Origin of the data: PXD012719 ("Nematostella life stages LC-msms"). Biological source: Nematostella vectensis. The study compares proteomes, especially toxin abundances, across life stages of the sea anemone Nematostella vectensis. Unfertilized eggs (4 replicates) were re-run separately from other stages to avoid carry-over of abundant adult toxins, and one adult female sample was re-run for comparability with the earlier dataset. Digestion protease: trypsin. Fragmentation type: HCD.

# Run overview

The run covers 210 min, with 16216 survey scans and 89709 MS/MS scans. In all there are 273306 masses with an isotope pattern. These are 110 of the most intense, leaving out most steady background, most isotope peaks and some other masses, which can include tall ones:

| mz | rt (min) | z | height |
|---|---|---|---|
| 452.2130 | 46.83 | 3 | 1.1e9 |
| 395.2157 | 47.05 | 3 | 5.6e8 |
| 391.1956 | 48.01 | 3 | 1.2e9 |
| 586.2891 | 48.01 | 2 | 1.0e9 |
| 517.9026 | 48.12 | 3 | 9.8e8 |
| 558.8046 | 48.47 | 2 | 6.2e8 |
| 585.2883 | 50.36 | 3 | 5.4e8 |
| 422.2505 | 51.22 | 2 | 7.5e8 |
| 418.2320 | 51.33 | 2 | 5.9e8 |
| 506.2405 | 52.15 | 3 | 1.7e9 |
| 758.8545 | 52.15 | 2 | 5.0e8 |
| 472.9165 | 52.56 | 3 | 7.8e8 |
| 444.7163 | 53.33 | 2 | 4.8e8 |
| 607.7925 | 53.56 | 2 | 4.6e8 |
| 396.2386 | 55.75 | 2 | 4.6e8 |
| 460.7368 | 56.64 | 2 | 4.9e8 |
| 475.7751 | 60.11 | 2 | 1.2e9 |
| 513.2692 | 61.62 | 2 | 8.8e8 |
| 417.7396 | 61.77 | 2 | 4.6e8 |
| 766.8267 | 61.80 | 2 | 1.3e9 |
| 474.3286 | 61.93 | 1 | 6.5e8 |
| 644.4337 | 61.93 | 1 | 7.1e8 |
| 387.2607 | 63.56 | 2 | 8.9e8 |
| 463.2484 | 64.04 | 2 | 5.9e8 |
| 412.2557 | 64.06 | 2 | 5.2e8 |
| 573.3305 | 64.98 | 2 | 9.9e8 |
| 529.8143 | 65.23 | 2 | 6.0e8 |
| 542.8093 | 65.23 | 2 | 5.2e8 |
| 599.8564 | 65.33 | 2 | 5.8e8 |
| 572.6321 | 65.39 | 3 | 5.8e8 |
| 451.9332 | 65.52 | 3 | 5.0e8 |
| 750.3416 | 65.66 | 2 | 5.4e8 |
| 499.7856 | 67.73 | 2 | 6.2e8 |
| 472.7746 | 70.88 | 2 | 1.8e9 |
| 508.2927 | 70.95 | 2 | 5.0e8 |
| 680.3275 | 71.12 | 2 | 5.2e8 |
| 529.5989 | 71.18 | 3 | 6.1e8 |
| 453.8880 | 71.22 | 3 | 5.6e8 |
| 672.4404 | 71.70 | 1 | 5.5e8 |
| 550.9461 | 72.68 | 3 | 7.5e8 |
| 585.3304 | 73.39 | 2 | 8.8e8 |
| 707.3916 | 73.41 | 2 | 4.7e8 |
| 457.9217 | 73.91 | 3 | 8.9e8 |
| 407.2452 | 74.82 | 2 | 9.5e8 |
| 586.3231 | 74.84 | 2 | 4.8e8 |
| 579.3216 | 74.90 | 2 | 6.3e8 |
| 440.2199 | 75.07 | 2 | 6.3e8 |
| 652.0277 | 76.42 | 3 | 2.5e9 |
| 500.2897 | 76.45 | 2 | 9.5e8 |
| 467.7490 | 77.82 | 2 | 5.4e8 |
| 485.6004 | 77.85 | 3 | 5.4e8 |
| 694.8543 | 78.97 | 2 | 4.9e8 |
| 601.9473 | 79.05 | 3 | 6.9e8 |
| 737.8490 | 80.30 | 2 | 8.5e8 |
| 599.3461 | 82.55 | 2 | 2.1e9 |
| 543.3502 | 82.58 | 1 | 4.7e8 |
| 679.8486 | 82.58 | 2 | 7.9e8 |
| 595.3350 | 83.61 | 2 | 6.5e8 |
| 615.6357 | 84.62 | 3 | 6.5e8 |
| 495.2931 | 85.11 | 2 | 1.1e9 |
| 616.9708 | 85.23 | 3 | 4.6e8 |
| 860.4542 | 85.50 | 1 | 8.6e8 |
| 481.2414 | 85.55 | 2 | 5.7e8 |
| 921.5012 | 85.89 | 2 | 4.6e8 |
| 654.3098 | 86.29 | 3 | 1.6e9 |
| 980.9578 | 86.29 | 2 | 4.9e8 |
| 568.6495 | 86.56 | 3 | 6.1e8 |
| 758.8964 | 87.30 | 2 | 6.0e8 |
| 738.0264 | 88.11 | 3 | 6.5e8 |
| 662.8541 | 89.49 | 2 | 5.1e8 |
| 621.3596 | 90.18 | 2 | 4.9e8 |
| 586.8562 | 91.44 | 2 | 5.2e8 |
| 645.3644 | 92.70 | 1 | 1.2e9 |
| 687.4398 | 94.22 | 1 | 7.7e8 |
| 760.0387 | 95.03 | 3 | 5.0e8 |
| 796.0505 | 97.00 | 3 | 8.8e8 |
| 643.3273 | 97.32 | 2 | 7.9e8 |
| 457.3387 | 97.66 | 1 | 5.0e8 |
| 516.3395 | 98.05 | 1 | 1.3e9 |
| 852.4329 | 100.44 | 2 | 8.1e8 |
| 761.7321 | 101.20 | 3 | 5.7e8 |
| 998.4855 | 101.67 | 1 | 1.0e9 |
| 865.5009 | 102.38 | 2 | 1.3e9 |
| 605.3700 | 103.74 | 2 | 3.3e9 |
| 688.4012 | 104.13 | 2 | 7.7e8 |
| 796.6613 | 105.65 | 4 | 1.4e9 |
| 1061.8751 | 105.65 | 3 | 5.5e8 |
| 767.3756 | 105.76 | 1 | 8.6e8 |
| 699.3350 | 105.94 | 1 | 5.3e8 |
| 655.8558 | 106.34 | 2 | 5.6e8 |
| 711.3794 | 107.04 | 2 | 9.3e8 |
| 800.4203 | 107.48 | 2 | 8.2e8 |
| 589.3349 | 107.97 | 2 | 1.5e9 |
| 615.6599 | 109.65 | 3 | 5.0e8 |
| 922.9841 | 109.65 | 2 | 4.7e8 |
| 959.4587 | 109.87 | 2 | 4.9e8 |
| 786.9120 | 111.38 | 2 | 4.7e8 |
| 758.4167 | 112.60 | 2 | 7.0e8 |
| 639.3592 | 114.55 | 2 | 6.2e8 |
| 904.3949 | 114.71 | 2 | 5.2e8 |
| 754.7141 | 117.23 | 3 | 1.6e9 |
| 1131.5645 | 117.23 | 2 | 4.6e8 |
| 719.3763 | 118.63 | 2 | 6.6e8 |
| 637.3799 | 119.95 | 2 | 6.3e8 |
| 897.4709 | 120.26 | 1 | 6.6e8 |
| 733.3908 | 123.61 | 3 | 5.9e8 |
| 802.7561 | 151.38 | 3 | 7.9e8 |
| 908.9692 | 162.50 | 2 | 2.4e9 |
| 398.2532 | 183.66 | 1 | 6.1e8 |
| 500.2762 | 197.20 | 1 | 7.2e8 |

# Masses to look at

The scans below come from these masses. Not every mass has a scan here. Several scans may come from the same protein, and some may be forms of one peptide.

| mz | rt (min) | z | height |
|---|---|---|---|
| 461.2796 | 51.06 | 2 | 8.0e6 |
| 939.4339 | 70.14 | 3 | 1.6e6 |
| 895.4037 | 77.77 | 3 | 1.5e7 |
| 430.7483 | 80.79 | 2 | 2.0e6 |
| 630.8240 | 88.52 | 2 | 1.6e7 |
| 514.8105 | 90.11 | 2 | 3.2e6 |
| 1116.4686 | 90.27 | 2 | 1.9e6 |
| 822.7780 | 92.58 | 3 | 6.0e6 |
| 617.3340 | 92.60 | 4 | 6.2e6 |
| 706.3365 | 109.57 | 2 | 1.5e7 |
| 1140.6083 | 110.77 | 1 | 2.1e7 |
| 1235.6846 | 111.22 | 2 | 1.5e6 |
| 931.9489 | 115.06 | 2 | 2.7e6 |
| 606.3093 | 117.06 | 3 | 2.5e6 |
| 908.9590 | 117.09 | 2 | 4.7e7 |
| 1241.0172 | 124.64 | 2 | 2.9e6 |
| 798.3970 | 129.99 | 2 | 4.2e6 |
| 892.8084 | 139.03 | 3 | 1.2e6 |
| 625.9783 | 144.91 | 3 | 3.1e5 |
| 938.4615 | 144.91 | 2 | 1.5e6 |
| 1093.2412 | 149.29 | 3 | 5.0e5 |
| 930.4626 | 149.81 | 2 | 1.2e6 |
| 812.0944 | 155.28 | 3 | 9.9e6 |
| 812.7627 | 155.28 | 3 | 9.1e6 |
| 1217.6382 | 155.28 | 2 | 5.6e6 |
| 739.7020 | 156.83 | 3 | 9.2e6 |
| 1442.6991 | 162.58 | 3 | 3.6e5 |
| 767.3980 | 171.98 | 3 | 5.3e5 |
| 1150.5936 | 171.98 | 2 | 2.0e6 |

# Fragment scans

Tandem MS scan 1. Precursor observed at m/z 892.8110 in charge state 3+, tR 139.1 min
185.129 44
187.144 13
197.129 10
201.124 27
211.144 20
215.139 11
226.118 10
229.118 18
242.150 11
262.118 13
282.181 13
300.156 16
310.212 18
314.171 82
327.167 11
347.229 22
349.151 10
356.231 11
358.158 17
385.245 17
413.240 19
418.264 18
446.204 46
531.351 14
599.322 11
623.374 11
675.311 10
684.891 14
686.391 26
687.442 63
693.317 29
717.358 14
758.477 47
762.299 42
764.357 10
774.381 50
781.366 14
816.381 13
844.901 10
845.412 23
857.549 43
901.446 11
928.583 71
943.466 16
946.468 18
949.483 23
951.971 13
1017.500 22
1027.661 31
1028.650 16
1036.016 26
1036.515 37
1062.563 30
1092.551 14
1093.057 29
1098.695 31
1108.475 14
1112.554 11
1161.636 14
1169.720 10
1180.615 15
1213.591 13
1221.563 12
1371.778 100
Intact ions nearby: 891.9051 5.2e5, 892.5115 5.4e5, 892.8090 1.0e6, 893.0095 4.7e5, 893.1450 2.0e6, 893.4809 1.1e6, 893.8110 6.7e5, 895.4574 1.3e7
Peaks accounted for: 928.583 -> y10 | 687.442 -> y7 | 758.477 -> y8 | 857.549 -> y9 | 1098.695 -> y12 | 1027.661 -> y11 | 201.124 -> y4-NH3++ | 347.229 -> y3 | 418.264 -> y4 | 385.245 -> internal LASL | 300.156 -> b5-H2O++ | 1108.475 -> b9 | 781.366 -> b14-NH3++ | 531.351 -> y5 | 816.381 -> b15-H2O++ | 1221.563 -> b10 | 901.446 -> b17-H2O++ | 242.150 -> internal AAV | 356.231 -> b3 | 675.311 -> b11++ | 226.118 -> b2-NH3 | 1169.720 -> y13
Match: NKIC(+57.02)TFNDDIQGTAAVAVAGVLASLK
Confidence in the match: strong
Next best: -
From: Malic enzyme (NEMVEDRAFT_v1g173675, A7SRZ0)
Likely interfering peptide: IAEVPLVISDAIESVTK (2+), giving 185.129 -> b2 | 314.171 -> b3 | 413.240 -> b4 | 623.374 -> b6 | 949.483 -> y9 | 1062.563 -> y10 | 1161.636 -> y11 | 1371.778 -> y13

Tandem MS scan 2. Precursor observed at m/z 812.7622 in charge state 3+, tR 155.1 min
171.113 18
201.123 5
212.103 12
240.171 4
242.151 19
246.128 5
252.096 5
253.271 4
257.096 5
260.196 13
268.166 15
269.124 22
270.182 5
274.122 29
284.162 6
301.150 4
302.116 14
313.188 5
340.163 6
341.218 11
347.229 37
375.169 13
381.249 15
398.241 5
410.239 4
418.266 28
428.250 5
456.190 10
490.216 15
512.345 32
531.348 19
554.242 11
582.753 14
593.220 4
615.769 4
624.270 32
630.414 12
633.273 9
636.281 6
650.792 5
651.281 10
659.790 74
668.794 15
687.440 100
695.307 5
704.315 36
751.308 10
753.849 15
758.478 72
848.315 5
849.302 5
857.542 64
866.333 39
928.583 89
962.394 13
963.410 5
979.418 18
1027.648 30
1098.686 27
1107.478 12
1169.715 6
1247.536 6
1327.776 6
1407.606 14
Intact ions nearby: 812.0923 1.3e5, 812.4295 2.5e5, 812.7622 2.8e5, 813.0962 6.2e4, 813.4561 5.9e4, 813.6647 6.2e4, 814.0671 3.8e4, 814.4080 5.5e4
Peaks accounted for: 687.440 -> y7 | 928.583 -> y10 | 758.478 -> y8 | 857.542 -> y9 | 866.333 -> b7 | 347.229 -> y3 | 1027.648 -> y11 | 274.122 -> b2 | 418.266 -> y4 | 1098.686 -> y12 | 242.151 -> internal IQ | 531.348 -> y5 | 171.113 -> internal AV | 979.418 -> b8 | 1407.606 -> b13 | 375.169 -> b3 | 962.394 -> b8-NH3 | 260.196 -> y2 | 1107.478 -> b9 | 630.414 -> y6 | 341.218 -> internal AVAV | 751.308 -> b6 | 1169.715 -> y13 | 636.281 -> b5 | 1247.536 -> b11-H2O | 201.123 -> y4-NH3++ | 313.188 -> internal AAVA | 849.302 -> b7-NH3 | 848.315 -> b7-H2O | 246.128 -> a2 | 270.182 -> internal VAV | 301.150 -> internal GTAA
Match: IC(+57.02)TFNDDIQGTAAVAVAGVLASLK picked at isotope +2
Confidence in the match: very strong
Next best: -
From: Malic enzyme (NEMVEDRAFT_v1g173675, A7SRZ0)

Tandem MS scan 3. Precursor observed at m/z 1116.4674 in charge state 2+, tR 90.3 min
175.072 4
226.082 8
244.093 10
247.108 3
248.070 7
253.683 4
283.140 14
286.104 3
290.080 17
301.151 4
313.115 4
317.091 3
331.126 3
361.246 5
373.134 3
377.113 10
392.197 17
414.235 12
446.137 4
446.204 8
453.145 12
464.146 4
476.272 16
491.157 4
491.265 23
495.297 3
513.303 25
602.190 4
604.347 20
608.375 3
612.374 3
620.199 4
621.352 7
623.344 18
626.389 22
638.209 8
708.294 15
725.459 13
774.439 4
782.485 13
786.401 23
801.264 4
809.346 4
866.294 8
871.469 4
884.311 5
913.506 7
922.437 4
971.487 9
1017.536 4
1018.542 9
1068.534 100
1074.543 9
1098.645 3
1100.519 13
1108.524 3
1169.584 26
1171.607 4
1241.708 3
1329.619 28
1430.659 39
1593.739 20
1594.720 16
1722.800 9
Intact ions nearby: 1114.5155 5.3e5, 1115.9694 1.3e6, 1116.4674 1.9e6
Peaks accounted for: 1068.534 -> y9 | 1430.659 -> y12 | 1329.619 -> y11 | 1169.584 -> y10 | 786.401 -> y6 | 1593.739 -> y13 | 623.344 -> y5 | 290.080 -> internal C(+57.02)E | 476.272 -> y4 | 283.140 -> internal PGQ | 453.145 -> internal C(+57.02)EY | 377.113 -> internal SC(+57.02)E | 244.093 -> b3-H2O | 1722.800 -> y14 | 971.487 -> y8 | 638.209 -> b6 | 446.204 -> internal PGQY | 248.070 -> internal SC(+57.02) | 361.246 -> y3 | 884.311 -> b8-H2O | 620.199 -> b6-H2O | 175.072 -> b2 | 464.146 -> internal SSC(+57.02)E | 801.264 -> b7 | 491.157 -> b5-H2O | 331.126 -> b4-H2O
Match: SSSSC(+57.02)EYTC(+57.02)TPGQYFDTLK picked at isotope +1
Confidence in the match: very strong
Next best: -
From: Uncharacterized protein (NEMVEDRAFT_v1g202195, A7RU40)

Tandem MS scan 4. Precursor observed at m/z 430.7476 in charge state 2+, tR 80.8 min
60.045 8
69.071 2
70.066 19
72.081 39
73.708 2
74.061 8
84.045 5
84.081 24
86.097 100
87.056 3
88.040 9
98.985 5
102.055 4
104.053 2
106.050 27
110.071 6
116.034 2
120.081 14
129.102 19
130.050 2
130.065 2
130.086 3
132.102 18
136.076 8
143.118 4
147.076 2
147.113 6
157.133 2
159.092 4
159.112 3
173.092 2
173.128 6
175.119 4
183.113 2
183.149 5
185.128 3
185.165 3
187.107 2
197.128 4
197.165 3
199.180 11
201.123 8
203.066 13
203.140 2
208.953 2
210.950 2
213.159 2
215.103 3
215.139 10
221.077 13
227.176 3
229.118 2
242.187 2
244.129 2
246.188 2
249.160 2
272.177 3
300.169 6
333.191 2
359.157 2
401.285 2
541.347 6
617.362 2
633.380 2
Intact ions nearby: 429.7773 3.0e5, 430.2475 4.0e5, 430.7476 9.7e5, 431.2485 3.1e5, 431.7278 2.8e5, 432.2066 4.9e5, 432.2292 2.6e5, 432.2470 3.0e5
Peaks accounted for: 86.097 -> L/I immonium | 72.081 -> V immonium | 106.050 -> y1 | 84.081 -> K-NH3 immonium | 203.066 -> y2-H2O | 221.077 -> y2 | 88.040 -> y1-H2O | 60.045 -> S immonium | 300.169 -> internal IW | 541.347 -> b4 | 159.092 -> W immonium | 215.103 -> internal VD | 185.165 -> internal LV-CO | 272.177 -> internal IW-CO | 187.107 -> internal VD-CO | 213.159 -> internal LV | 242.187 -> b2
Match: KIWLVDS
Confidence in the match: strong
Next best: -
From: Malic enzyme (NEMVEDRAFT_v1g173675, A7SRZ0)

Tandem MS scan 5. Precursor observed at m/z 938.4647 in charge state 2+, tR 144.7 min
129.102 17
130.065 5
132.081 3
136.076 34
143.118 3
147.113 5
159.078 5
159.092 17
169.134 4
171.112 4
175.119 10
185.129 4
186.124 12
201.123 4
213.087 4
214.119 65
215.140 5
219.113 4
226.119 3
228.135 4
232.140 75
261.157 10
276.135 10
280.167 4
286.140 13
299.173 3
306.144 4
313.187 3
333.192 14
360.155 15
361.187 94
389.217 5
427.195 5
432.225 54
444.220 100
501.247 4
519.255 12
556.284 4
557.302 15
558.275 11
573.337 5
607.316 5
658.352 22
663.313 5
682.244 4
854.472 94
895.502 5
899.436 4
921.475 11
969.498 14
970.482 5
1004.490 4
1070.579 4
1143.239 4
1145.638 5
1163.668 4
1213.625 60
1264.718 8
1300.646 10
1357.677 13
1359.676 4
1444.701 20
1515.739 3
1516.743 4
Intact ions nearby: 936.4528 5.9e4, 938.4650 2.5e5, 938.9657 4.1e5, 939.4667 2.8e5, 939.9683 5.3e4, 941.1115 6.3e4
Peaks accounted for: 444.220 -> y4 | 361.187 -> b3 | 854.472 -> y8 | 232.140 -> y2 | 214.119 -> b2 | 1213.625 -> y11 | 432.225 -> b4 | 658.352 -> y6 | 1444.701 -> y14 | 557.302 -> y5 | 360.155 -> internal PFD | 969.498 -> y9 | 333.192 -> a3 | 1357.677 -> y13 | 519.255 -> b5 | 186.124 -> a2 | 558.275 -> b6-H2O | 261.157 -> internal IF | 1300.646 -> y12 | 175.119 -> y1 | 215.140 -> internal TL | 607.316 -> y11++ | 663.313 -> b7 | 159.078 -> internal AS | 427.195 -> y4-NH3 | 306.144 -> internal FAS | 1516.743 -> y15 isotope | 213.087 -> internal DP | 501.247 -> b5-H2O | 201.123 -> internal VT | 219.113 -> internal FA | 1515.739 -> y15
Match: (+43.01)-GIFASGSPFDPVTLPDGR
Confidence in the match: strong
Next best: -
From: Malic enzyme (NEMVEDRAFT_v1g173675, A7SRZ0)

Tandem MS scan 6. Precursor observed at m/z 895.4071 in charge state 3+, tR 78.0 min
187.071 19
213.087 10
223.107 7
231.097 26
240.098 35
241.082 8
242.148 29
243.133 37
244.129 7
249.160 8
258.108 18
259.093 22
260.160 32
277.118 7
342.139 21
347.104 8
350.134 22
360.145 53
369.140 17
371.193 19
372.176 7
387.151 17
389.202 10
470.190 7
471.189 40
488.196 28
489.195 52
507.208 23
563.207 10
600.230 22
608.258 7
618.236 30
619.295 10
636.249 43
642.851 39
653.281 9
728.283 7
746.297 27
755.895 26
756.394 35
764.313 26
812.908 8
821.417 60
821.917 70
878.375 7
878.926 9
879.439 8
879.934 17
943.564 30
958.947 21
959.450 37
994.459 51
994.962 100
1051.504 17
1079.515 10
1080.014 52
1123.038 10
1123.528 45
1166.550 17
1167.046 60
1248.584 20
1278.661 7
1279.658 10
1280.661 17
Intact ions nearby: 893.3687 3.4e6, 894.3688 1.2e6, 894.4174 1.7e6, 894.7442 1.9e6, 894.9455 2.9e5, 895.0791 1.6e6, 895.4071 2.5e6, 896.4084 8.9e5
Peaks accounted for: 994.962 -> y16++ isotope | 821.917 -> y13++ isotope | 1167.046 -> y20++ isotope | 821.417 -> y13++ | 1080.014 -> y18++ isotope | 994.459 -> y16++ | 642.851 -> y10++ | 959.450 -> y15++ isotope | 756.394 -> y12++ isotope | 943.564 -> y7 | 242.148 -> internal GIA | 755.895 -> y12++ | 350.134 -> b3 | 958.947 -> y15++ | 187.071 -> b2 | 1166.550 -> y20++ | 1123.038 -> y19++ | 563.207 -> b6-H2O | 1079.515 -> y18++ | 878.926 -> y14++ | 347.104 -> internal AC(+57.02)D | 812.908 -> y13-NH3++ | 372.176 -> internal EEL
Match: DAYSSGIAC(+57.02)DMPEPEDKEELIRR picked at isotope +3
Confidence in the match: strong
Next best: -
From: Malic enzyme (NEMVEDRAFT_v1g173675, A7SRZ0)

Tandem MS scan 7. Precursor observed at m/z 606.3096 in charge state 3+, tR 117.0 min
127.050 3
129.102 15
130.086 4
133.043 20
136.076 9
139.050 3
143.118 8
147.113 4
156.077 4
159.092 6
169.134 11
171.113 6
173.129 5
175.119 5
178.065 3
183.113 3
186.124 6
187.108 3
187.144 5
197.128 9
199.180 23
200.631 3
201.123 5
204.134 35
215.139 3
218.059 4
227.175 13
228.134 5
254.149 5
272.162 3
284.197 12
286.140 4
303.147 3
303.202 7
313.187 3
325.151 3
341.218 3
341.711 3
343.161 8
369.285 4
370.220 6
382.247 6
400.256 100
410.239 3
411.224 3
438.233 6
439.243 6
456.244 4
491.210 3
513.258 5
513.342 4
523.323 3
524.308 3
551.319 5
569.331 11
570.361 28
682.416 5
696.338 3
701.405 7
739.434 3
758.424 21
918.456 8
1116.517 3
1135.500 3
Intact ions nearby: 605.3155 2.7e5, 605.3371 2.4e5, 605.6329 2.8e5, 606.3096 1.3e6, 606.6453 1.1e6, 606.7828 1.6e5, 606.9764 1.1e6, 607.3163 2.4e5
Peaks accounted for: 400.256 -> y4 | 204.134 -> y2 | 570.361 -> y6 | 199.180 -> a2 | 758.424 -> y8 | 133.043 -> C(cam) immonium | 129.102 -> y1-H2O | 227.175 -> b2 | 284.197 -> b3 | 569.331 -> b6 | 169.134 -> internal PV-CO | 197.128 -> internal PV | 143.118 -> internal LG-CO | 343.161 -> internal GLGD | 918.456 -> y9 | 701.405 -> y7 | 303.202 -> y3 | 186.124 -> y2-H2O | 171.113 -> internal LG | 382.247 -> y4-H2O | 228.134 -> internal GLG | 254.149 -> internal PVG | 551.319 -> b6-H2O | 682.416 -> b7 | 218.059 -> internal GC(+57.02) | 147.113 -> y1 | 513.342 -> y5 | 130.086 -> y1-NH3 | 286.140 -> internal LGD | 1116.517 -> b11 | 739.434 -> b8 | 1135.500 -> y11 | 341.218 -> internal LGLG | 187.108 -> y2-NH3 | 200.631 -> y4++
Match: ILGLGDLGC(+57.02)C(+57.02)GMGIPVGK
Confidence in the match: very strong
Next best: -
From: Malic enzyme (NEMVEDRAFT_v1g173675, A7SRZ0)

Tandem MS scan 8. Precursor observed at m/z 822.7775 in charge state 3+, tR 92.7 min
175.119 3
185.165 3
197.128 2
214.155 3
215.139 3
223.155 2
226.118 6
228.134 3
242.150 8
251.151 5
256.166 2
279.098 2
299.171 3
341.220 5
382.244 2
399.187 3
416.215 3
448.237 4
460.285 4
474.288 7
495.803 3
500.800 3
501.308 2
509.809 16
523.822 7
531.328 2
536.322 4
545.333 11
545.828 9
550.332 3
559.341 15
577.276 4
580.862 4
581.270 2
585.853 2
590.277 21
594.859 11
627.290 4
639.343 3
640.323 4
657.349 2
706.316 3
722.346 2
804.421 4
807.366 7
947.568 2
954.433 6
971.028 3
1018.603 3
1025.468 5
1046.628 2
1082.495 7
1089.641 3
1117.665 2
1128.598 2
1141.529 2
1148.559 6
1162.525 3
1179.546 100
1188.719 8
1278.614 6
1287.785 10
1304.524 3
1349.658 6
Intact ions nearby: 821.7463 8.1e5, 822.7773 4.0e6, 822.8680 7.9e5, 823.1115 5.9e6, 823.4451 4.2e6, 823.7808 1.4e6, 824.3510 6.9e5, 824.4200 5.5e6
Peaks accounted for: 1179.546 -> y10 | 590.277 -> y10++ | 559.341 -> b11++ | 594.859 -> b12++ | 1287.785 -> b13 | 242.150 -> internal VAA | 1188.719 -> b12 | 474.288 -> b9++ | 523.822 -> b10++ | 1082.495 -> y9 | 807.366 -> y6 | 954.433 -> y7 | 1278.614 -> y11 | 1349.658 -> y12 | 226.118 -> internal PGA | 1025.468 -> y8 | 251.151 -> b2 | 341.220 -> internal VAAV | 577.276 -> y4 | 448.237 -> y3 | 215.139 -> internal TI | 228.134 -> internal GVA | 1162.525 -> y10-NH3 | 706.316 -> y5 | 175.119 -> y1 | 299.171 -> internal GVAA | 550.332 -> b11-H2O++ | 256.166 -> internal VGV | 223.155 -> a2 | 947.568 -> b9 | 1117.665 -> b11 | 197.128 -> internal VP | 581.270 -> y10-H2O++ | 1046.628 -> b10 | 585.853 -> b12-H2O++
Match: HIKPTTIVGVAAVPGAFTEEIC(+57.02)R
Confidence in the match: very strong
Next best: -
From: Malic enzyme (NEMVEDRAFT_v1g173675, A7SRZ0)

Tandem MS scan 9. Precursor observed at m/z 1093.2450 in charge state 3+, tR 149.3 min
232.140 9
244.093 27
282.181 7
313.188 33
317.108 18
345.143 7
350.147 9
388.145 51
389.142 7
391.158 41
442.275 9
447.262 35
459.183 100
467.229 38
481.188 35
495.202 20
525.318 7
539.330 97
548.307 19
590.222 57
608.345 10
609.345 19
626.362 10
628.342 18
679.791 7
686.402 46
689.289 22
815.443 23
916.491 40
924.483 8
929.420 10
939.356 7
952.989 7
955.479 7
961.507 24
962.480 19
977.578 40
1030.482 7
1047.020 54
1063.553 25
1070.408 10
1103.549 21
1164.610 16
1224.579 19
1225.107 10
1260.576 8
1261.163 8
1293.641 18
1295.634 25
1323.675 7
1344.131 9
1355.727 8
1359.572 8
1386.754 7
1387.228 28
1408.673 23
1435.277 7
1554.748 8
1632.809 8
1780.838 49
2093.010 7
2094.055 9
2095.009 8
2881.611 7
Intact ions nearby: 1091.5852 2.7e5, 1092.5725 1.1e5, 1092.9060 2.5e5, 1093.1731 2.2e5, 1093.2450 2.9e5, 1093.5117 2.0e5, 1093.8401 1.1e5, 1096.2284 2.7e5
Peaks accounted for: 391.158 -> b3 | 977.578 -> y8 | 244.093 -> b2 | 1225.107 -> y21++ | 1355.727 -> y11 | 924.483 -> b8-H2O | 1386.754 -> y24++ | 525.318 -> y4
Match: QDFLPLIDGLKEYSGMLSQYPEILQIHK picked at isotope +2
Confidence in the match: moderate
Next best: -
From: Sorting nexin (NEMVEDRAFT_v1g176880, A7REN9), if the peptide is right

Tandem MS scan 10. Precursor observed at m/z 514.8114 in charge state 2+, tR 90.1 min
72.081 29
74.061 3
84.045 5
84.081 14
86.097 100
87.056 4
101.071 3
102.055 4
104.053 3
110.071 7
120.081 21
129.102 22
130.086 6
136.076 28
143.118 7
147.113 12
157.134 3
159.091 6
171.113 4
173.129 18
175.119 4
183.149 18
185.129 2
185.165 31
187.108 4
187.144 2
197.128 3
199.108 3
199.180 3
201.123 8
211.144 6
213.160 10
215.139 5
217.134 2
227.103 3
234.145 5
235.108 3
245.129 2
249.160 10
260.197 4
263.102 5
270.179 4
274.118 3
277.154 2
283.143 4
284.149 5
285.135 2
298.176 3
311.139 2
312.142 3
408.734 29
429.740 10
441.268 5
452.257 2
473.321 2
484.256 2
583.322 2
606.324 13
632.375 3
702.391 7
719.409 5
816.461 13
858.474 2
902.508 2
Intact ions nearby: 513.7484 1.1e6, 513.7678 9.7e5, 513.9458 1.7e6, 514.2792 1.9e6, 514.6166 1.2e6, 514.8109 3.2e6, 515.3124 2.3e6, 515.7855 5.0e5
Peaks accounted for: 86.097 -> L/I immonium | 185.165 -> a2 | 72.081 -> V immonium | 408.734 -> y7++ | 129.102 -> y1-H2O | 173.129 -> internal IS-CO | 183.149 -> internal LP-CO | 84.081 -> K-NH3 immonium | 816.461 -> y7 | 606.324 -> y5 | 147.113 -> y1 | 213.160 -> b2 | 201.123 -> internal IS | 159.091 -> W immonium | 130.086 -> y1-NH3 | 211.144 -> internal LP | 234.145 -> y2 | 719.409 -> y6 | 187.108 -> internal VS | 274.118 -> internal SW | 298.176 -> internal PIS | 484.256 -> internal PISW | 583.322 -> internal PISWV
Match: VLPISWVSK
Confidence in the match: very strong
Next best: -
From: Uncharacterized protein (NEMVEDRAFT_v1g202195, A7RU40)

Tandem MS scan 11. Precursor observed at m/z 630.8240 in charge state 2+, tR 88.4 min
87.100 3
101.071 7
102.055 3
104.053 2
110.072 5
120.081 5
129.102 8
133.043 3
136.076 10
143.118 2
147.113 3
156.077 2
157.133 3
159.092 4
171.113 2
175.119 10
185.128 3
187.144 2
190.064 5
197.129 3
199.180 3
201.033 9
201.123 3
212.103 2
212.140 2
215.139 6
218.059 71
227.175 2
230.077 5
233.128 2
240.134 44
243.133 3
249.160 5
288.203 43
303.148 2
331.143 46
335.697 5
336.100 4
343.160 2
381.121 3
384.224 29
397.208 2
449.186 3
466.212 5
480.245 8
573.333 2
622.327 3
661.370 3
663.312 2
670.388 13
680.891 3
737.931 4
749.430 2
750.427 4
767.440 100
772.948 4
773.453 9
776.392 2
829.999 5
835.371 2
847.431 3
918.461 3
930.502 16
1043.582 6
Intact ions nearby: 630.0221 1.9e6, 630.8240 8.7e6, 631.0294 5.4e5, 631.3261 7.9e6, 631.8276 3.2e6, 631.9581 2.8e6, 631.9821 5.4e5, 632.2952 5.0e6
Peaks accounted for: 767.440 -> y7 | 218.059 -> b2 | 331.143 -> b3 | 288.203 -> y2 | 384.224 -> y7++ | 930.502 -> y8 | 670.388 -> y6 | 175.119 -> y1 | 136.076 -> Y immonium | 480.245 -> internal PPLGD | 1043.582 -> y9 | 190.064 -> a2 | 335.697 -> y6++ | 133.043 -> C(cam) immonium | 303.148 -> a3 | 573.333 -> y5 | 171.113 -> internal LG | 749.430 -> y7-H2O | 143.118 -> internal LG-CO
Match: GC(+57.02)LYPPLGDIR
Confidence in the match: very strong
Next best: -
From: Malic enzyme (NEMVEDRAFT_v1g173675, A7SRZ0)

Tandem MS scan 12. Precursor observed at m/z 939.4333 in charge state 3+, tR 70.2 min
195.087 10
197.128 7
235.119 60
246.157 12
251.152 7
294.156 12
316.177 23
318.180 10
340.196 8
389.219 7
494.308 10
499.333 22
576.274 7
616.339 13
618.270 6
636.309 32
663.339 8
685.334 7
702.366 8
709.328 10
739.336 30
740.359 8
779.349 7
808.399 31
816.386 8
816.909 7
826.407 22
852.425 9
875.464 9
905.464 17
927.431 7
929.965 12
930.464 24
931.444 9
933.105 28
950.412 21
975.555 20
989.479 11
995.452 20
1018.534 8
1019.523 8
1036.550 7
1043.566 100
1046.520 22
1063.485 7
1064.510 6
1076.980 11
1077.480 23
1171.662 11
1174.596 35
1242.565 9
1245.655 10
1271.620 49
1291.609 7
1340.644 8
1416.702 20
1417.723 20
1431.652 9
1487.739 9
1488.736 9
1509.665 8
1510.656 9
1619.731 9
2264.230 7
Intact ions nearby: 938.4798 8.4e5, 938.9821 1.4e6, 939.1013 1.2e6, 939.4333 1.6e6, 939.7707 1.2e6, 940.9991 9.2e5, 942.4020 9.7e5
Peaks accounted for: 235.119 -> b2 | 1271.620 -> y11 | 636.309 -> y11++ | 808.399 -> b7-H2O | 739.336 -> y6 | 933.105 -> prec-H2O+++ | 1077.480 -> y18++ isotope | 316.177 -> b3-H2O | 826.407 -> b7 | 1046.520 -> y9 | 995.452 -> y17++ | 905.464 -> b8-H2O | 246.157 -> y2 | 1076.980 -> y18++ | 989.479 -> y8 | 195.087 -> internal GH | 852.425 -> y7 | 1431.652 -> y12 | 1619.731 -> y14 | 663.339 -> b6 | 1018.534 -> b9-H2O | 576.274 -> y5 | 251.152 -> internal HI | 1036.550 -> b9 | 197.128 -> internal PV
Match: HPVTLDYPIC(+57.02)STC(+57.02)PQGHIYNSEAR picked at isotope +1
Confidence in the match: very strong
Next best: -
From: Uncharacterized protein (NEMVEDRAFT_v1g202195, A7RU40)

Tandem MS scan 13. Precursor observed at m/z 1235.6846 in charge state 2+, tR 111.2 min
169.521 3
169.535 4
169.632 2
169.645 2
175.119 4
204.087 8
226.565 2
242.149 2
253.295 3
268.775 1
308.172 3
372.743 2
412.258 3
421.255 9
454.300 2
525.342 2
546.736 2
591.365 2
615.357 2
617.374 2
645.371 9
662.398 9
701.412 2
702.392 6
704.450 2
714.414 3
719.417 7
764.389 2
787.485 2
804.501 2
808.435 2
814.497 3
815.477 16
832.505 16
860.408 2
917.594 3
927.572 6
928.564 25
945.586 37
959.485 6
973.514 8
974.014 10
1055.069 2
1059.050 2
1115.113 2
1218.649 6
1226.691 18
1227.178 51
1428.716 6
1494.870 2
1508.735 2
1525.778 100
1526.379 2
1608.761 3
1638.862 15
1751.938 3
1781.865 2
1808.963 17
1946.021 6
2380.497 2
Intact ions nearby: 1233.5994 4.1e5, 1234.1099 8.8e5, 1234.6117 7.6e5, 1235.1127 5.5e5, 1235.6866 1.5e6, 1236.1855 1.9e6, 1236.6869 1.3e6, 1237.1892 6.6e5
Peaks accounted for: 1525.778 -> y13 | 1227.178 -> prec-NH3++ | 945.586 -> b9 | 928.564 -> b9-NH3 | 1226.691 -> prec-H2O++ | 1808.963 -> y16 | 832.505 -> b8 | 815.477 -> b8-NH3 | 1638.862 -> y14 | 974.014 -> y17++ isotope | 662.398 -> b6 | 645.371 -> b6-NH3 | 421.255 -> internal LGIH | 973.514 -> y17++ | 719.417 -> b7 | 927.572 -> b9-H2O | 1428.716 -> y12 | 702.392 -> b7-NH3 | 1946.021 -> y17 | 959.485 -> y8 | 175.119 -> y1 | 308.172 -> internal GIH | 1751.938 -> y15 | 814.497 -> b8-H2O | 917.594 -> a9 | 412.258 -> b4 | 525.342 -> b5 | 1115.113 -> y20++ | 1508.735 -> y13-NH3 | 615.357 -> y5 | 242.149 -> b2 | 701.412 -> b7-H2O
Match: QILGIHGLLPPC(+57.02)VISQEIQAQR
Confidence in the match: very strong
Next best: -
From: Malic enzyme (NEMVEDRAFT_v1g173675, A7SRZ0)

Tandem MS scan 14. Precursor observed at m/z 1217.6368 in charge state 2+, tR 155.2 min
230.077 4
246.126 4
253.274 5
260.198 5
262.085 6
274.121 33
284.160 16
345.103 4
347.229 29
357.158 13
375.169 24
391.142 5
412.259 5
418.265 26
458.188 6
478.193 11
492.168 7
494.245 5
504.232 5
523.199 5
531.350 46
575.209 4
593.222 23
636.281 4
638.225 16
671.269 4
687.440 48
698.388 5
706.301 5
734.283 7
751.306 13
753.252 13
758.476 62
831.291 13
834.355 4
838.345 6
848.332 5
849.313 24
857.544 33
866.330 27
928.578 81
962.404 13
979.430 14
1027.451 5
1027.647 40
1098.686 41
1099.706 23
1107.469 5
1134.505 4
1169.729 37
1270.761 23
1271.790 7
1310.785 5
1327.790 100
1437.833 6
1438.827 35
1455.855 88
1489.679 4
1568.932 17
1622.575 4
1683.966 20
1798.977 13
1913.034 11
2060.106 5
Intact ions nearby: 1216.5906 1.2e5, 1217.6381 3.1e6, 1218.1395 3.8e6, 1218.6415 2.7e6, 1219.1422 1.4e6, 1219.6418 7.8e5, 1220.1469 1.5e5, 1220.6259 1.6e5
Compared with scan 1, the neutral mass is about 242.15 Da lighter. The peaks in common include scan 1's y5, y7, y8, y9, y10, y11, y12 and y13. Moved by the same mass: that scan's b9 to 866.330 (b7 here), b10 to 979.430 (b8 here).
Peaks accounted for: 1327.790 -> y15 | 1455.855 -> y16 | 928.578 -> y10 | 758.476 -> y8 | 687.440 -> y7 | 531.350 -> y5 | 1098.686 -> y12 | 1027.647 -> y11 | 1169.729 -> y13 | 1438.827 -> y16-NH3 | 274.121 -> b2 | 857.544 -> y9 | 347.229 -> y3 | 866.330 -> b7 | 418.265 -> y4 | 375.169 -> b3 | 849.313 -> b7-NH3 | 1270.761 -> y14 | 1683.966 -> y18 | 1568.932 -> y17 | 979.430 -> b8 | 357.158 -> b3-H2O | 962.404 -> b8-NH3 | 751.306 -> b6 | 1798.977 -> y19 | 478.193 -> internal TFND | 1913.034 -> y20 | 734.283 -> b6-NH3 | 492.168 -> internal FNDD | 1437.833 -> y16-H2O | 458.188 -> internal NDDI | 262.085 -> internal C(+57.02)T | 2060.106 -> y21 | 260.198 -> y2 | 523.199 -> internal C(+57.02)TFN | 848.332 -> b7-H2O | 504.232 -> b4-H2O | 1107.469 -> b9 | 345.103 -> internal NDD | 1489.679 -> b14-NH3 | 636.281 -> b5 | 246.126 -> a2 | 230.077 -> internal ND
Match: IC(+57.02)TFNDDIQGTAAVAVAGVLASLK
Confidence in the match: very strong
Next best: -
From: Malic enzyme (NEMVEDRAFT_v1g173675, A7SRZ0)

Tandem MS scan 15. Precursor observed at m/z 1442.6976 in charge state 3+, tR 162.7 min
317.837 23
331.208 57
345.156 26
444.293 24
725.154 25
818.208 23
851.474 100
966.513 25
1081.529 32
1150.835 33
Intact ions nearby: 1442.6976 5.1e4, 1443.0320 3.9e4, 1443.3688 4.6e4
Peaks accounted for: 851.474 -> y7 | 331.208 -> y3 | 1081.529 -> y9 | 966.513 -> y8 | 444.293 -> y4
Match: LALYTVC(+57.02)GGIDPEGC(+57.02)LPVMIDVGTNNEELLDDPFYIGVR picked at isotope +1
Confidence in the match: weak
Next best: LALYTVC(+57.02)GGIDPEGC(+57.02)LPVMIDVGTNN(+0.98)EELLDDPFYIGVR, very weak; LALYTVC(+57.02)GGIDPEGC(+57.02)LPVMIDVGTN(+0.98)NEELLDDPFYIGVR, very weak
The 1 Da shift has two readings: isotope or deamidation.
From: Malic enzyme (NEMVEDRAFT_v1g173675, A7SRZ0), if the peptide is right

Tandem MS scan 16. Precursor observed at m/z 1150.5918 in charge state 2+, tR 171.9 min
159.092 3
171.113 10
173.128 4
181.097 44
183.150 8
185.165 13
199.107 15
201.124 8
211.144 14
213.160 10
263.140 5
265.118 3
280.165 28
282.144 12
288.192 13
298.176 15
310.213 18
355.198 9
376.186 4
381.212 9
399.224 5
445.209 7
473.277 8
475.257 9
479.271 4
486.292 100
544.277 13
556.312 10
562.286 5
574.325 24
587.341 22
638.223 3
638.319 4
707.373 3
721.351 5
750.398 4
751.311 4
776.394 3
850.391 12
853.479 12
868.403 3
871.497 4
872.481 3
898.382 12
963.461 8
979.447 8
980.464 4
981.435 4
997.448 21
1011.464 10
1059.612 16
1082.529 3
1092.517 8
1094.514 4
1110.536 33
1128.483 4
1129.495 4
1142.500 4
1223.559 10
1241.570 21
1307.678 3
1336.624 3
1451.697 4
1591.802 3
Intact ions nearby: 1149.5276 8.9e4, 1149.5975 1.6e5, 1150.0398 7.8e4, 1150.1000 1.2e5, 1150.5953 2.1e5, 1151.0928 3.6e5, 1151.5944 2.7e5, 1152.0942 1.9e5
Peaks accounted for: 486.292 -> y5 | 181.097 -> internal TP-H2O | 1110.536 -> b9 | 280.165 -> internal PTV-H2O | 574.325 -> internal PIVYT | 587.341 -> y6 | 1241.570 -> b10 | 997.448 -> b8 | 310.213 -> internal PIV | 1059.612 -> y10 | 199.107 -> internal TP | 298.176 -> internal PTV | 211.144 -> internal PI | 185.165 -> a2 | 288.192 -> y3 | 850.391 -> b7-H2O | 213.160 -> b2 | 1223.559 -> b10-H2O | 171.113 -> y2-H2O | 355.198 -> internal PTVG | 475.257 -> b4 | 473.277 -> internal PIVY | 201.124 -> internal TV | 183.150 -> internal PI-CO | 1092.517 -> b9-H2O | 979.447 -> b8-H2O | 399.224 -> internal TPTV | 263.140 -> internal VY | 721.351 -> b6-H2O | 376.186 -> internal LFD | 173.128 -> internal TV-CO | 638.319 -> b5 | 1451.697 -> b12 | 750.398 -> y7 | 868.403 -> b7 | 265.118 -> internal YT
Match: VLFDYTEELMPIVYTPTVGL
Confidence in the match: very strong
Next best: -
From: Malic enzyme (NEMVEDRAFT_v1g173675, A7SRZ0)

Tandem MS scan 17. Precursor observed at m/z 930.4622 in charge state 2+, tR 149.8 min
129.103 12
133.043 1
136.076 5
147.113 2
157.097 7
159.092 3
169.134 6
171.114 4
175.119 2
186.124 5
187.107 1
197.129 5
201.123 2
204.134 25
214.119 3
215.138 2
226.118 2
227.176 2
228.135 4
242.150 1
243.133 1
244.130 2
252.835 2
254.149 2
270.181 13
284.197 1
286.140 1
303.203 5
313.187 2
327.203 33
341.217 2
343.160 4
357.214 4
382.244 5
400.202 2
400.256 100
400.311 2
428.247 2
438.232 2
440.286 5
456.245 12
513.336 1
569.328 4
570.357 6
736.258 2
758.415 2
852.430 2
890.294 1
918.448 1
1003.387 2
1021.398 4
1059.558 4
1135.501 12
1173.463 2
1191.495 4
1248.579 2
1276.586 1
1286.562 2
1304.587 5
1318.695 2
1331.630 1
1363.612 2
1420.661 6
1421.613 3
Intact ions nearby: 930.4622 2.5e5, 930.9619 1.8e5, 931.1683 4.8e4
Relative to scan 7, this peptide measures about 43.00 Da heavier. Recurring here: scan 7's y2, y3, y4, y5, y6, y8, y9 and y11. Shifted by that mass: that scan's b2 to 270.181, b3 to 327.203.
Peaks accounted for: 400.256 -> y4 | 327.203 -> b3 | 204.134 -> y2 | 270.181 -> b2 | 1135.501 -> y11 | 129.103 -> a1 | 157.097 -> b1 | 1420.661 -> y14 | 570.357 -> y6 | 169.134 -> internal PV-CO | 186.124 -> y2-H2O | 440.286 -> b4 | 303.203 -> y3 | 382.244 -> y4-H2O | 197.129 -> internal PV | 228.135 -> internal GLG | 343.160 -> internal GLGD | 171.114 -> internal LG | 147.113 -> y1 | 758.415 -> y8 | 341.217 -> internal LGLG | 1363.612 -> y13 | 852.430 -> y17++ | 1248.579 -> y12 | 254.149 -> internal PVG | 133.043 -> C(cam) immonium | 284.197 -> internal LGL | 918.448 -> y9 | 187.107 -> y2-NH3 | 286.140 -> internal LGD | 513.336 -> y5
Match: (+43.01)-ILGLGDLGC(+57.02)C(+57.02)GMGIPVGK
Confidence in the match: strong
Next best: -
From: Malic enzyme (NEMVEDRAFT_v1g173675, A7SRZ0)

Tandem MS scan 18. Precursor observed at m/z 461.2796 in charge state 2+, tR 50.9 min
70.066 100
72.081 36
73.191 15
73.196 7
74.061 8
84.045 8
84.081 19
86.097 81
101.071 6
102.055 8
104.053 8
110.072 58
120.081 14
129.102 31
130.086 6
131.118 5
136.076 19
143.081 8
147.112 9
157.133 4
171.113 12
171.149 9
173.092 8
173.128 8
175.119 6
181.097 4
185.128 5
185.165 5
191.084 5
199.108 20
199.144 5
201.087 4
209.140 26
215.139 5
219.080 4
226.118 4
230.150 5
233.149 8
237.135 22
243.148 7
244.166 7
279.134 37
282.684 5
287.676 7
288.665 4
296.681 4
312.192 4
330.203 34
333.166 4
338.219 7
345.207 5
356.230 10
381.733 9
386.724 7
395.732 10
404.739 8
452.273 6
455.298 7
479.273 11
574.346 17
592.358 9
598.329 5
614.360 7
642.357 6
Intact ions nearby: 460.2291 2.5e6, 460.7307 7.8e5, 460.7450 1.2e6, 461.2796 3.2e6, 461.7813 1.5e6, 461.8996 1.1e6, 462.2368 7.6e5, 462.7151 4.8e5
Peaks accounted for: 70.066 -> P immonium | 86.097 -> L/I immonium | 110.072 -> H immonium | 72.081 -> V immonium | 330.203 -> y3 | 209.140 -> a2 | 237.135 -> b2 | 199.108 -> internal PT | 84.081 -> K-NH3 immonium | 574.346 -> b5-H2O | 171.113 -> internal PT-CO | 479.273 -> b4 | 395.732 -> b7++ | 356.230 -> internal NKI | 592.358 -> b5 | 233.149 -> y2 | 74.061 -> T immonium | 386.724 -> b7-H2O++ | 455.298 -> internal VNKI | 243.148 -> internal NK | 287.676 -> b5-H2O++ | 452.273 -> prec-H2O++ | 345.207 -> b6++ | 215.139 -> y2-H2O | 312.192 -> y3-H2O | 333.166 -> b3-H2O | 181.097 -> internal PT-H2O | 296.681 -> b5++
Match: HVNKIPTI
Confidence in the match: strong
Next best: -
From: Malic enzyme (NEMVEDRAFT_v1g173675, A7SRZ0)

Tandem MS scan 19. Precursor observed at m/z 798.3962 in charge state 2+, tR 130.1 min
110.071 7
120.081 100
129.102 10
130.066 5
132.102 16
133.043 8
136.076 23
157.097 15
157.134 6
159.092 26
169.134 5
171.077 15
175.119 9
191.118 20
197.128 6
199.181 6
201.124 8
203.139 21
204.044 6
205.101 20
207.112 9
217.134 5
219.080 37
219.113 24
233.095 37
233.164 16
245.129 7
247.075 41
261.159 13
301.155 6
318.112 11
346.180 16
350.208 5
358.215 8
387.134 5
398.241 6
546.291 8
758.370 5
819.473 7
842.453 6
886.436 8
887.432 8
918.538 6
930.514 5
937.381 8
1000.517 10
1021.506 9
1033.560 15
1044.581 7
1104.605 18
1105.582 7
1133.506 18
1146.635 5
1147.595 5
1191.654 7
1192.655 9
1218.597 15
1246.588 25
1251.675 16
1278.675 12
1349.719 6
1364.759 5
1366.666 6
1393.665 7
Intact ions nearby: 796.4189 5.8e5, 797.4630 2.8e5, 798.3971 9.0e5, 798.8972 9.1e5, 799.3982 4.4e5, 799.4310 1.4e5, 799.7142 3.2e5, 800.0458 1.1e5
Peaks accounted for: 120.081 -> F immonium | 247.075 -> b2 | 219.080 -> a2 | 1246.588 -> b11 | 203.139 -> y2 | 1133.506 -> b10 | 132.102 -> y1 | 1218.597 -> a11 | 1278.675 -> y11 | 318.112 -> b3 | 1192.655 -> y10 isotope | 937.381 -> b8 | 1044.581 -> y9 | 1191.654 -> y10 | 1393.665 -> b12 | 1349.719 -> y12 | 350.208 -> y3 | 387.134 -> b4-H2O
Match: DMASFNDRPVIFAL
Confidence in the match: very strong
Next best: -
From: Malic enzyme (NEMVEDRAFT_v1g173675, A7SRZ0)

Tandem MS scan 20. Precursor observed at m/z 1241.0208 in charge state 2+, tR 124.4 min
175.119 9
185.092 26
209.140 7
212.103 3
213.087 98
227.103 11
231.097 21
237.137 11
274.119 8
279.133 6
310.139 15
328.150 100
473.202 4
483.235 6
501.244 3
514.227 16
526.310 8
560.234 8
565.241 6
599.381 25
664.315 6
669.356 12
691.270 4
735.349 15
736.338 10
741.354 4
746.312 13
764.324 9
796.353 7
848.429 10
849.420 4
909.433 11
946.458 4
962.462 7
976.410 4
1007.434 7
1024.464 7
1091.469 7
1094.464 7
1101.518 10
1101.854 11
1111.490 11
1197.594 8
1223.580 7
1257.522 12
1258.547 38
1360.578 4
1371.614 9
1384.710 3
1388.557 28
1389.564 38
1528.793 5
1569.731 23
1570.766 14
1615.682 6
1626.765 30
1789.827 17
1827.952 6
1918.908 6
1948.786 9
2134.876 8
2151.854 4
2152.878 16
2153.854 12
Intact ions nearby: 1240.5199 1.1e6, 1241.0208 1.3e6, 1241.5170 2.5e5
Peaks accounted for: 328.150 -> y3 | 213.087 -> y2-H2O | 1389.564 -> b11 isotope | 1388.557 -> b11 | 231.097 -> y2 | 514.227 -> y4 | 310.139 -> y3-H2O | 746.312 -> y6-H2O | 1257.522 -> b10 | 237.137 -> b2 | 764.324 -> y6 | 1007.434 -> b8 | 209.140 -> a2 | 1091.469 -> y9 | 1094.464 -> b9 | 483.235 -> b4-H2O | 976.410 -> y8-H2O | 2151.854 -> b17 | 501.244 -> b4
Match: HVYTPDYMSYMPETYSWPN(+0.98)P picked at isotope +2
Confidence in the match: strong
Next best: -
From: Malic enzyme (NEMVEDRAFT_v1g173675, A7SRZ0)

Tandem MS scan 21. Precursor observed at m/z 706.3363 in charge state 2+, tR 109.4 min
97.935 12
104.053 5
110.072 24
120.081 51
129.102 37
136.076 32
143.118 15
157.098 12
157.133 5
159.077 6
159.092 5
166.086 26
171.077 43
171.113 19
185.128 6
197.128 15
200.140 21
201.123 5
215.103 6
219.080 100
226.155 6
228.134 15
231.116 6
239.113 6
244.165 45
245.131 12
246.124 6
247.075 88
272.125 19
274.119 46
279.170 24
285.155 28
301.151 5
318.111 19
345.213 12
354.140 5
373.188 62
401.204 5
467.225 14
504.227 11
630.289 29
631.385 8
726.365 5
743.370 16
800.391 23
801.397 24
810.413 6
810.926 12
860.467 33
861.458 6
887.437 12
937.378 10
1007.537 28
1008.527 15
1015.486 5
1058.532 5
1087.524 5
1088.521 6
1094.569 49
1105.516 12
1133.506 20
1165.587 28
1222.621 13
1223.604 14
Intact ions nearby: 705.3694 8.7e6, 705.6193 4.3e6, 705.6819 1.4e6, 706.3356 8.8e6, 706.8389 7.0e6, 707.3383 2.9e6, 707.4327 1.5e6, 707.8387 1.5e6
Compared with scan 19, the neutral mass is about 184.12 Da lighter. Shared peaks include that scan's b2, b3, b8 and b10. Moved by the same mass: that scan's y3 to 166.086 (y1 here), y9 to 860.467 (y7 here), y10 to 1007.537 (y8 here), y11 to 1094.569 (y9 here), y12 to 1165.587 (y10 here).
Peaks accounted for: 219.080 -> a2 | 247.075 -> b2 | 120.081 -> F immonium | 1094.569 -> y9 | 860.467 -> y7 | 1165.587 -> y10 | 1007.537 -> y8 | 166.086 -> y1 | 279.170 -> y2 | 1133.506 -> b10 | 318.111 -> b3 | 1105.516 -> a10 | 937.378 -> b8 | 631.385 -> y5 | 104.053 -> M immonium
Match: DMASFNDRPVIF
Confidence in the match: very strong
Next best: -
From: Malic enzyme (NEMVEDRAFT_v1g173675, A7SRZ0)

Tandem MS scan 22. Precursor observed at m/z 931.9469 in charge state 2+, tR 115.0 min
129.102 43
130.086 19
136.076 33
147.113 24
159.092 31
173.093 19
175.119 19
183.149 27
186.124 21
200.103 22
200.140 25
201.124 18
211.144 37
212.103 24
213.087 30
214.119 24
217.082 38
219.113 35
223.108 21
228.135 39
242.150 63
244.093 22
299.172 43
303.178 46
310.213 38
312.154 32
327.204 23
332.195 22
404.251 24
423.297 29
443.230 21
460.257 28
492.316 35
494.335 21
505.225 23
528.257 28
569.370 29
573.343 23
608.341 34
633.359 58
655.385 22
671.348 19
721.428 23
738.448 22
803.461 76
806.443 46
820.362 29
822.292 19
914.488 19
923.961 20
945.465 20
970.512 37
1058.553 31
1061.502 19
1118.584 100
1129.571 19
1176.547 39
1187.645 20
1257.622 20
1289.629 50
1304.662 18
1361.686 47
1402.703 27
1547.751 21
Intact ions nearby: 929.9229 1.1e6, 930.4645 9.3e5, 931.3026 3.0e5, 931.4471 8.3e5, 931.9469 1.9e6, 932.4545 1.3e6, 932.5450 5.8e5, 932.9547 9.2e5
Peaks accounted for: 1118.584 -> y10 | 803.461 -> y8 | 633.359 -> y6 | 1361.686 -> y12 | 129.102 -> y1-H2O | 217.082 -> b2 | 159.092 -> W immonium | 147.113 -> y1 | 404.251 -> y4 | 244.093 -> internal GEG | 1547.751 -> y14 | 130.086 -> y1-NH3 | 914.488 -> y9-H2O | 1304.662 -> y11
Match: TDVGEGWWEGITQSGIK
Confidence in the match: very strong
Next best: -
From: Sorting nexin (NEMVEDRAFT_v1g176880, A7REN9)

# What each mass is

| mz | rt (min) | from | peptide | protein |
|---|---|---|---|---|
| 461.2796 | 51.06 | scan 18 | HVNKIPTI | Malic enzyme (A7SRZ0) |
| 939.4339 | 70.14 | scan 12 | HPVTLDYPIC(+57.02)STC(+57.02)PQGHIYNSEAR picked at isotope +1 | Uncharacterized protein (A7RU40) |
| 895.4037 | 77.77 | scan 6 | DAYSSGIAC(+57.02)DMPEPEDKEELIRR picked at isotope +3 | Malic enzyme (A7SRZ0) |
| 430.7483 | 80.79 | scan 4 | KIWLVDS | Malic enzyme (A7SRZ0) |
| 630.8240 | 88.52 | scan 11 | GC(+57.02)LYPPLGDIR | Malic enzyme (A7SRZ0) |
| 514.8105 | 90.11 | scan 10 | VLPISWVSK | Uncharacterized protein (A7RU40) |
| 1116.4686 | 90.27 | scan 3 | SSSSC(+57.02)EYTC(+57.02)TPGQYFDTLK picked at isotope +1 | Uncharacterized protein (A7RU40) |
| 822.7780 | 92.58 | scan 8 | HIKPTTIVGVAAVPGAFTEEIC(+57.02)R | Malic enzyme (A7SRZ0) |
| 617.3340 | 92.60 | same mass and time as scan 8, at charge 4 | HIKPTTIVGVAAVPGAFTEEIC(+57.02)R | Malic enzyme (A7SRZ0) |
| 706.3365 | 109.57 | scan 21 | DMASFNDRPVIF | Malic enzyme (A7SRZ0) |
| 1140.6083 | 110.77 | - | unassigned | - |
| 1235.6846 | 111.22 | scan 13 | QILGIHGLLPPC(+57.02)VISQEIQAQR | Malic enzyme (A7SRZ0) |
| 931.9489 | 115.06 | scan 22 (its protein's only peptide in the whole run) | TDVGEGWWEGITQSGIK | Sorting nexin (A7REN9) (rests on one peptide) |
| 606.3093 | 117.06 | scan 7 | ILGLGDLGC(+57.02)C(+57.02)GMGIPVGK | Malic enzyme (A7SRZ0) |
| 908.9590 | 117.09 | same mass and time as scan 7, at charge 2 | ILGLGDLGC(+57.02)C(+57.02)GMGIPVGK | Malic enzyme (A7SRZ0) |
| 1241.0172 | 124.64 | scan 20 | HVYTPDYMSYMPETYSWPN(+0.98)P picked at isotope +2 | Malic enzyme (A7SRZ0) |
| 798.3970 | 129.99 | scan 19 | DMASFNDRPVIFAL | Malic enzyme (A7SRZ0) |
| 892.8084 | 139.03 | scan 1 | NKIC(+57.02)TFNDDIQGTAAVAVAGVLASLK | Malic enzyme (A7SRZ0) |
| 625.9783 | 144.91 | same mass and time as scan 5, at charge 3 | (+43.01)-GIFASGSPFDPVTLPDGR | Malic enzyme (A7SRZ0) |
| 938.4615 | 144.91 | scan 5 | (+43.01)-GIFASGSPFDPVTLPDGR | Malic enzyme (A7SRZ0) |
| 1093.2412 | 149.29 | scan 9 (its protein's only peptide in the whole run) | QDFLPLIDGLKEYSGMLSQYPEILQIHK picked at isotope +2 (uncertain) | Sorting nexin (A7REN9), if the peptide is right (rests on one peptide) |
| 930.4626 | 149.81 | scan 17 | (+43.01)-ILGLGDLGC(+57.02)C(+57.02)GMGIPVGK | Malic enzyme (A7SRZ0) |
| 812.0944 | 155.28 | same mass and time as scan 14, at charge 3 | IC(+57.02)TFNDDIQGTAAVAVAGVLASLK | Malic enzyme (A7SRZ0) |
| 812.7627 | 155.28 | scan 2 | IC(+57.02)TFNDDIQGTAAVAVAGVLASLK picked at isotope +2 | Malic enzyme (A7SRZ0) |
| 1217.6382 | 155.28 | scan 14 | IC(+57.02)TFNDDIQGTAAVAVAGVLASLK | Malic enzyme (A7SRZ0) |
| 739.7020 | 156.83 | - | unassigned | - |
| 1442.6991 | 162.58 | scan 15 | LALYTVC(+57.02)GGIDPEGC(+57.02)LPVMIDVGTNNEELLDDPFYIGVR picked at isotope +1 (only a guess) | Malic enzyme (A7SRZ0), if the peptide is right |
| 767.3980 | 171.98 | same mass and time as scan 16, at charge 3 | VLFDYTEELMPIVYTPTVGL | Malic enzyme (A7SRZ0) |
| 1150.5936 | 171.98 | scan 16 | VLFDYTEELMPIVYTPTVGL | Malic enzyme (A7SRZ0) |

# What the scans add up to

- Scans 1, 2, 4, 5, 6, 7, 8, 11, 13, 14, 16, 17, 18, 19, 20 and 21: 14 peptides of Malic enzyme (NEMVEDRAFT_v1g173675, A7SRZ0). These scans cover residues 6-13, 36-57, 89-108, 156-173, 261-286, 330-336, 372-408, 430-447, 500-510 and 523-565 of its 565 residues. Scan 15 may belong here too.
- Scans 3, 10 and 12: 3 peptides of Uncharacterized protein (NEMVEDRAFT_v1g202195, A7RU40). These scans cover residues 346-369, 624-642 and 1004-1012 of its 1177 residues.